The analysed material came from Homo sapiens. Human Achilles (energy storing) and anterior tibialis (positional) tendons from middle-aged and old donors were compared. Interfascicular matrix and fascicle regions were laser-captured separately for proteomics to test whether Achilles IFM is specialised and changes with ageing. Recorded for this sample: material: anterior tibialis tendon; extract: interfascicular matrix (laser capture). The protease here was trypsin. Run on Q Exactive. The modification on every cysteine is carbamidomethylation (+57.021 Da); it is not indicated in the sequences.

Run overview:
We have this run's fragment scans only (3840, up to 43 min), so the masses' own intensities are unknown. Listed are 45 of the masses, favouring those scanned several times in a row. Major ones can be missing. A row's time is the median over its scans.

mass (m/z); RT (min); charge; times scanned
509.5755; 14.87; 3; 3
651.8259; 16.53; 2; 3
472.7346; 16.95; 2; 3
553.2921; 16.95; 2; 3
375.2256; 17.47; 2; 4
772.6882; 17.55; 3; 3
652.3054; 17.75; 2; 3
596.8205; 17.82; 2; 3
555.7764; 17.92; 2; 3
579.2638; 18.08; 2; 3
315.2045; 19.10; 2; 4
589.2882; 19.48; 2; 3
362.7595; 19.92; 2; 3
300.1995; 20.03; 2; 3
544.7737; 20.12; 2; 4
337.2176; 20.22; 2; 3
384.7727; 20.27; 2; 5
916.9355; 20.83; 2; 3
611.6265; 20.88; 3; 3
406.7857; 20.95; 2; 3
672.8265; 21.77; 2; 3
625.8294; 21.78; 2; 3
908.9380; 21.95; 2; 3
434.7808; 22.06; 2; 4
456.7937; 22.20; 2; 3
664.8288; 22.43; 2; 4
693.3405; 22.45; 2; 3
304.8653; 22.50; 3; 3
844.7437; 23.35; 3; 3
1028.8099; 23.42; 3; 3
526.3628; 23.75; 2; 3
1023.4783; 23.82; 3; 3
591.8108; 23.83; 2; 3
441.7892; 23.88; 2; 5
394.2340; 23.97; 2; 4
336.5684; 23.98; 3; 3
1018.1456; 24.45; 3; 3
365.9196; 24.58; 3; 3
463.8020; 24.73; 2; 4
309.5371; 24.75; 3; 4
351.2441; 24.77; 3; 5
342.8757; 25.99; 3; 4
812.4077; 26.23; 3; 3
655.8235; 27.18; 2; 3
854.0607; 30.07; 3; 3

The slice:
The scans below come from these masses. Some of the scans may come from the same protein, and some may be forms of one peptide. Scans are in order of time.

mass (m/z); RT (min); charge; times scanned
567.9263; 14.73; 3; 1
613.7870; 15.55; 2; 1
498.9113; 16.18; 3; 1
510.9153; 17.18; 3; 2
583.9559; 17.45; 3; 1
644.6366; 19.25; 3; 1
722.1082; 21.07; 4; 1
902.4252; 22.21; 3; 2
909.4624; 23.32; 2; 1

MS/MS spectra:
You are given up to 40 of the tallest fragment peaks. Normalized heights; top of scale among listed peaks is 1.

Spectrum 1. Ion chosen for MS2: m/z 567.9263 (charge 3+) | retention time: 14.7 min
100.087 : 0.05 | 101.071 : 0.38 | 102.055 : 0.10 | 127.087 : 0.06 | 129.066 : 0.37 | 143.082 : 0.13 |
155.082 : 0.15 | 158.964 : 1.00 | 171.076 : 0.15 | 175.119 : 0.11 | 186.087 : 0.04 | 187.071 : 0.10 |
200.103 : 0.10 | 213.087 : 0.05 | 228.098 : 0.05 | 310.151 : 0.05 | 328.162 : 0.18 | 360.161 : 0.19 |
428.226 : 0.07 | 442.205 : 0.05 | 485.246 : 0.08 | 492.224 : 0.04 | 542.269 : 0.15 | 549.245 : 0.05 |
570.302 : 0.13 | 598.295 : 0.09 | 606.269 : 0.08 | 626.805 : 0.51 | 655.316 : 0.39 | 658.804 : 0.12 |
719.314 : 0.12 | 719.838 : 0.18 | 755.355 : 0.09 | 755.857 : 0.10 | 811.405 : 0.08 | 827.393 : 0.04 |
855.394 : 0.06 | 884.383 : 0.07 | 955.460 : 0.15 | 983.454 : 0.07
Proposed peptide: GAAGEP[+15.9949]GRDGVP[+15.9949]GGP[+15.9949]GM[+15.9949]R (likely)
Protein: Collagen alpha-1(III) chain (COL3A1, P02461), if the peptide is right
Assignments:
mz,ion
101.071,a2+
102.055,immonium E
129.066,b2+
175.119,y1+
200.103,b3+
228.098,int P[+15.9949]GG
328.162,y7-CH4SO++
360.161,y7++
428.226,y4-CH4SO+
442.205,int P[+15.9949]GRD
485.246,y5-CH4SO+
492.224,y4+
542.269,y6-CH4SO+
549.245,y5+
598.295,int P[+15.9949]GRDGV
606.269,y6+
626.805,y13-CH4SO++
655.316,y7-CH4SO+
658.804,y13++
719.314,y7+
811.405,y9-CH4SO+
884.383,b10+
955.460,a11+
983.454,b11+

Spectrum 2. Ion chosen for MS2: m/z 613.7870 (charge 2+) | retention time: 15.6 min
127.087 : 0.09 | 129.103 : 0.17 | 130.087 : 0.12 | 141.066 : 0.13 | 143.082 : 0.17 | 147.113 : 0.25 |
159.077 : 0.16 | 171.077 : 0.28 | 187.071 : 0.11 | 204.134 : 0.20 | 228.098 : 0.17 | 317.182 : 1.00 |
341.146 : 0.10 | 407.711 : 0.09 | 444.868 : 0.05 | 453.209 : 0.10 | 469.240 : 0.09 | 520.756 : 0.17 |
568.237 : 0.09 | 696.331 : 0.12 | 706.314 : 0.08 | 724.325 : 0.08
Proposed peptide: GEPGGP[+15.9949]GADGVP[+15.9949]GK (long shot); GEP[+15.9949]GGPGADGVP[+15.9949]GK (long shot)
Protein: Collagen alpha-1(III) chain (COL3A1, P02461), if the peptide is right
Assignments for the first candidate:
mz,ion
129.103,y1-H2O+
130.087,y1-NH3+
143.082,int GP[+15.9949]-CO
147.113,y1+
159.077,a2+
171.077,int GP[+15.9949]
187.071,b2+
204.134,y2+
228.098,int GGP[+15.9949]
317.182,y3+
341.146,b4+
453.209,int PGGP[+15.9949]GA
520.756,y12++
568.237,b7+

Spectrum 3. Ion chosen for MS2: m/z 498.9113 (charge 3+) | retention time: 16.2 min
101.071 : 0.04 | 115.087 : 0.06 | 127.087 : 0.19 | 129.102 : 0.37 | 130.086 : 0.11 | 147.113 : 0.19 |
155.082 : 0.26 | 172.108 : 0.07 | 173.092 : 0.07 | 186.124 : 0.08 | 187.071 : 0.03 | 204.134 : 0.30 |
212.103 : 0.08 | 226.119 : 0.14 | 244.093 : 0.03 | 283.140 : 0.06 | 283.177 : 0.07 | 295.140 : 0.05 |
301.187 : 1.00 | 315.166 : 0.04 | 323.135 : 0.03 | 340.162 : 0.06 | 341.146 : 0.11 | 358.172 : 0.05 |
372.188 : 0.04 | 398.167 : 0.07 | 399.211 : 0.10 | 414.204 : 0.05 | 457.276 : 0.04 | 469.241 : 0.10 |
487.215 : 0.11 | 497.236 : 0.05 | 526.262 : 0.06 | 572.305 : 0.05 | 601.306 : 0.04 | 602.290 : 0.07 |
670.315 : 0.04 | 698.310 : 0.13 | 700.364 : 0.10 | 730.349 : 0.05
Proposed peptide: GDKGEPGGPGADGVPGK (near certain)
Protein: Collagen alpha-1(III) chain (COL3A1, P02461)
Assignments:
mz,ion
127.087,int PG-CO
129.102,y1-H2O+
130.086,y1-NH3+
147.113,y1+
155.082,int PG
186.124,y2-H2O+
187.071,int GE
204.134,y2+
212.103,int PGG
226.119,int PGA
244.093,int GAD
283.140,b3-H2O+
283.177,y3-H2O+
301.187,y3+
315.166,int KGE
340.162,b4-H2O+
341.146,b4-NH3+
358.172,b4+
398.167,int PGADG
399.211,y9++
457.276,y5+
487.215,b5+
497.236,int PGADGV
572.305,y6+
670.315,a8+
698.310,b8+
700.364,y8+

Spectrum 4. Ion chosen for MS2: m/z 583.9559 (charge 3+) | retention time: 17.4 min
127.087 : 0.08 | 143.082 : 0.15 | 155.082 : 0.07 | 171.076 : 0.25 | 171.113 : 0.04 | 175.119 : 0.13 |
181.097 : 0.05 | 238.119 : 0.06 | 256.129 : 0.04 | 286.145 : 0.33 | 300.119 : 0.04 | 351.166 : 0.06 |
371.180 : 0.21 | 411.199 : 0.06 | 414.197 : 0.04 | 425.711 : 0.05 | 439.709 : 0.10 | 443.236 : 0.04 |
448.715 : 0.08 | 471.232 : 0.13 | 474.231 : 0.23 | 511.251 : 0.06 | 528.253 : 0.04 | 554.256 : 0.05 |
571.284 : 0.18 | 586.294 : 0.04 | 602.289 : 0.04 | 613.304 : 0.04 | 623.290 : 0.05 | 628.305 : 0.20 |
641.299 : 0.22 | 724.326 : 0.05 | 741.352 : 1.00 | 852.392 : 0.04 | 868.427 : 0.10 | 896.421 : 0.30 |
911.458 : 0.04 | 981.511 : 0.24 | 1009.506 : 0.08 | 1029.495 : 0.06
Proposed peptide: GARGEP[+15.9949]GPTGLP[+15.9949]GPP[+15.9949]GER (likely)
Protein: Collagen alpha-1(I) chain (COL1A1, P02452), if the peptide is right
Assignments:
mz,ion
127.087,int GP-CO
143.082,int P[+15.9949]G-CO
155.082,int GP
171.076,int P[+15.9949]G
171.113,int GL
175.119,y1+
181.097,y3++
238.119,int GPT-H2O
256.129,int GPT
286.145,y5++
300.119,int GEP[+15.9949]
371.180,y7++
411.199,b9-H2O++
439.709,b10-H2O++
443.236,a5+
448.715,b10++
471.232,b5+
474.231,y4+
554.256,y5-NH3+
571.284,y5+
613.304,a7+
623.290,b7-H2O+
628.305,y6+
641.299,b7+
724.326,y7-NH3+
741.352,y7+
868.427,a10+
896.421,b10+
911.458,y9+
981.511,a11+
1009.506,b11+

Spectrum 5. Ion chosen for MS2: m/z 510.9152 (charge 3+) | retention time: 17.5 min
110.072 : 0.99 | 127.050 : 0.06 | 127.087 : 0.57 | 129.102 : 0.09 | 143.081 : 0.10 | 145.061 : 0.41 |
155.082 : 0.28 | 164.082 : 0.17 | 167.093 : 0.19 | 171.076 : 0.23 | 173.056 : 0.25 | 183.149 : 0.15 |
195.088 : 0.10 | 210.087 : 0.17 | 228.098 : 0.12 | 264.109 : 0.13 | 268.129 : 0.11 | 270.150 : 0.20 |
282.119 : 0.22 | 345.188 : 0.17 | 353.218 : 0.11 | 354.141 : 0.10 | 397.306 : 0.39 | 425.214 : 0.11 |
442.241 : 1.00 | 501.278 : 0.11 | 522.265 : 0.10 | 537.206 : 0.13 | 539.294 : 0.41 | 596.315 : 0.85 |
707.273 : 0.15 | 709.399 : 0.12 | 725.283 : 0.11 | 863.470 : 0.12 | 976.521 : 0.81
Proposed peptide: DGTSGHP[+15.9949]GPIGPP[+15.9949]GPR (toss-up); DGTSGHP[+15.9949]GPIGPPGP[+15.9949]R (long shot)
Protein: Collagen alpha-1(III) chain (COL3A1, P02461), if the peptide is right
Assignments for the first candidate:
mz,ion
110.072,immonium H
127.087,int GP-CO
143.081,int P[+15.9949]G-CO
145.061,a2+
155.082,int GP
167.093,int GH-CO
171.076,int P[+15.9949]G
173.056,b2+
195.088,int GH
264.109,int SGH-H2O
268.129,int P[+15.9949]GP
270.150,y5++
282.119,int SGH
354.141,b8-H2O++
425.214,y4-NH3+
442.241,y4+
522.265,y5-NH3+
537.206,b6-H2O+
539.294,y5+
596.315,y6+
707.273,b8-H2O+
709.399,y7+
725.283,b8+
863.470,y9+
976.521,y10+

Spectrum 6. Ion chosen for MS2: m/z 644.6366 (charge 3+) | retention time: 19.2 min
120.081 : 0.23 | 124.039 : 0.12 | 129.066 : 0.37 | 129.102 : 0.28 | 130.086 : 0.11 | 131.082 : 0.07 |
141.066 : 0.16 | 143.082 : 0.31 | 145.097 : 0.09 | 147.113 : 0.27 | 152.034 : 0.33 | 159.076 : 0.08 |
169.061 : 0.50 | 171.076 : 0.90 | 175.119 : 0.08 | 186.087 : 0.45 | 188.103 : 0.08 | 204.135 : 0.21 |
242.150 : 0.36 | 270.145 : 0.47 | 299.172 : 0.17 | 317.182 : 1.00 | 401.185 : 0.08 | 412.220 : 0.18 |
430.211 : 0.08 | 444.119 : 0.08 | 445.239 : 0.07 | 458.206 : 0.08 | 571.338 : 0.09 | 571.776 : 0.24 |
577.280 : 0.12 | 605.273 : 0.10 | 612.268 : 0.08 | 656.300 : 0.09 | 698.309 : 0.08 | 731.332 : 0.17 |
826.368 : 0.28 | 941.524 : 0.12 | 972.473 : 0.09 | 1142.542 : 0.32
Proposed peptide: GQP[+15.9949]GVMGFP[+15.9949]GP[+15.9949]KGNDGAP[+15.9949]GK (long shot)
Protein: Collagen alpha-1(III) chain (COL3A1, P02461), if the peptide is right
Assignments:
mz,ion
120.081,immonium F
129.066,int GA
129.102,y1-H2O+
130.086,y1-NH3+
143.082,int P[+15.9949]G-CO
147.113,y1+
169.061,b2-NH3+
171.076,int P[+15.9949]G
186.087,b2+
204.135,y2+
242.150,int P[+15.9949]K
270.145,int P[+15.9949]GV
299.172,y3-H2O+
317.182,y3+
401.185,int P[+15.9949]GVM
412.220,int P[+15.9949]GP[+15.9949]K
445.239,y5+
458.206,int P[+15.9949]GVMG
571.776,y12++
605.273,int P[+15.9949]GVMGF
656.300,y7-H2O+
731.332,y8+
972.473,y10+
1142.542,y12+

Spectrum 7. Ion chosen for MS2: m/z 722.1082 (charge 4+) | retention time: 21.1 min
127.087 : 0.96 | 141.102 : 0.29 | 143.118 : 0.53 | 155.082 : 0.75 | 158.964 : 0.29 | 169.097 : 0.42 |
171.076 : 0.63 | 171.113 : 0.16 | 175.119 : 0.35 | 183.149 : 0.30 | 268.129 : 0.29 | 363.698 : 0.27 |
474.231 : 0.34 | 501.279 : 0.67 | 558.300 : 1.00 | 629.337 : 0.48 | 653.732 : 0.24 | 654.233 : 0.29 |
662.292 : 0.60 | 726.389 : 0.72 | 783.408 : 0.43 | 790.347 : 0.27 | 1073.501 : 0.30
Proposed peptide: GLTGPIGP[+15.9949]P[+15.9949]GPAGAP[+15.9949]GDKGESGPSGPAGPTGAR (long shot); GLTGPIGPP[+15.9949]GP[+15.9949]AGAP[+15.9949]GDKGESGPSGPAGPTGAR (long shot); GLTGPIGPP[+15.9949]GPAGAP[+15.9949]GDKGESGP[+15.9949]SGPAGPTGAR (long shot); GLTGP[+15.9949]IGPP[+15.9949]GPAGAP[+15.9949]GDKGESGPSGPAGPTGAR (long shot)
Protein: Collagen alpha-1(I) chain (COL1A1, P02452), if the peptide is right
Assignments for the first candidate:
mz,ion
127.087,int GP-CO
141.102,int PA-CO
143.118,a2+
155.082,int GP
169.097,int PA
171.076,int GP[+15.9949]
171.113,b2+
175.119,y1+
268.129,int P[+15.9949]GP
363.698,y8++
501.279,y5+
558.300,y6+
629.337,y7+
726.389,y8+
783.408,y9+

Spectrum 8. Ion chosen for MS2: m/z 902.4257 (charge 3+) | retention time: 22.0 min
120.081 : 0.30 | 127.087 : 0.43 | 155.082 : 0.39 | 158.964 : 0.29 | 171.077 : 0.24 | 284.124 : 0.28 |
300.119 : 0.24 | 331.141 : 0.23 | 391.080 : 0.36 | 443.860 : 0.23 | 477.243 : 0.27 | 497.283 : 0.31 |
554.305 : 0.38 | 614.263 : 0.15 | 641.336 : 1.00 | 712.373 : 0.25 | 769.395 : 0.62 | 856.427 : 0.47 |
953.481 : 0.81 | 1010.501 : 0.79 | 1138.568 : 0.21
Proposed peptide: GFSGLQGPP[+15.9949]GPP[+15.9949]GSP[+15.9949]GEQGPSGASGPAGPR (long shot)
Protein: Collagen alpha-1(I) chain (COL1A1, P02452), if the peptide is right
Assignments:
mz,ion
120.081,immonium F
127.087,int GP-CO
155.082,int GP
171.077,int P[+15.9949]G
300.119,int P[+15.9949]GE
331.141,b4-H2O+
477.243,y11++
497.283,y5+
554.305,y6+
641.336,y7+
712.373,y8+
769.395,y9+
856.427,y10+
953.481,y11+
1010.501,y12+
1138.568,y13+

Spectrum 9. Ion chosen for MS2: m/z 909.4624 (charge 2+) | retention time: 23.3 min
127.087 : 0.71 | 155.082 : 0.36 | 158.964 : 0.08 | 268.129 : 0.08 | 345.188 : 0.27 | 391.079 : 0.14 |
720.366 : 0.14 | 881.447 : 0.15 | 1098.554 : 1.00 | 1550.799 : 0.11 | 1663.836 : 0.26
Proposed peptide: GPP[+15.9949]GPQGLPGLAGTAGEP[+15.9949]GR (toss-up)
Protein: Collagen alpha-1(III) chain (COL3A1, P02461), if the peptide is right
Assignments:
mz,ion
127.087,a2+
155.082,b2+
268.129,b3+
345.188,y3+
720.366,b8+
1098.554,y12+
1550.799,y17+
1663.836,y18+

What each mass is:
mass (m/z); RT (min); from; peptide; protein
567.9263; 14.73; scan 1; GAAGEP[+15.9949]GRDGVP[+15.9949]GGP[+15.9949]GM[+15.9949]R (uncertain); COL3A1, if the peptide is right
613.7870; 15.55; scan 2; GEPGGP[+15.9949]GADGVP[+15.9949]GK (only a guess); COL3A1, if the peptide is right
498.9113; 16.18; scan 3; GDKGEPGGPGADGVPGK; COL3A1
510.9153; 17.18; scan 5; DGTSGHP[+15.9949]GPIGPP[+15.9949]GPR (uncertain); COL3A1, if the peptide is right
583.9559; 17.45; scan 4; GARGEP[+15.9949]GPTGLP[+15.9949]GPP[+15.9949]GER (uncertain); COL1A1, if the peptide is right
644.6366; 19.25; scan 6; GQP[+15.9949]GVMGFP[+15.9949]GP[+15.9949]KGNDGAP[+15.9949]GK (only a guess); COL3A1, if the peptide is right
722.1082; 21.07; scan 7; GLTGPIGP[+15.9949]P[+15.9949]GPAGAP[+15.9949]GDKGESGPSGPAGPTGAR (only a guess); COL1A1, if the peptide is right
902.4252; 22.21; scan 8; GFSGLQGPP[+15.9949]GPP[+15.9949]GSP[+15.9949]GEQGPSGASGPAGPR (only a guess); COL1A1, if the peptide is right
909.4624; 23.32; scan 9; GPP[+15.9949]GPQGLPGLAGTAGEP[+15.9949]GR (only a guess); COL3A1, if the peptide is right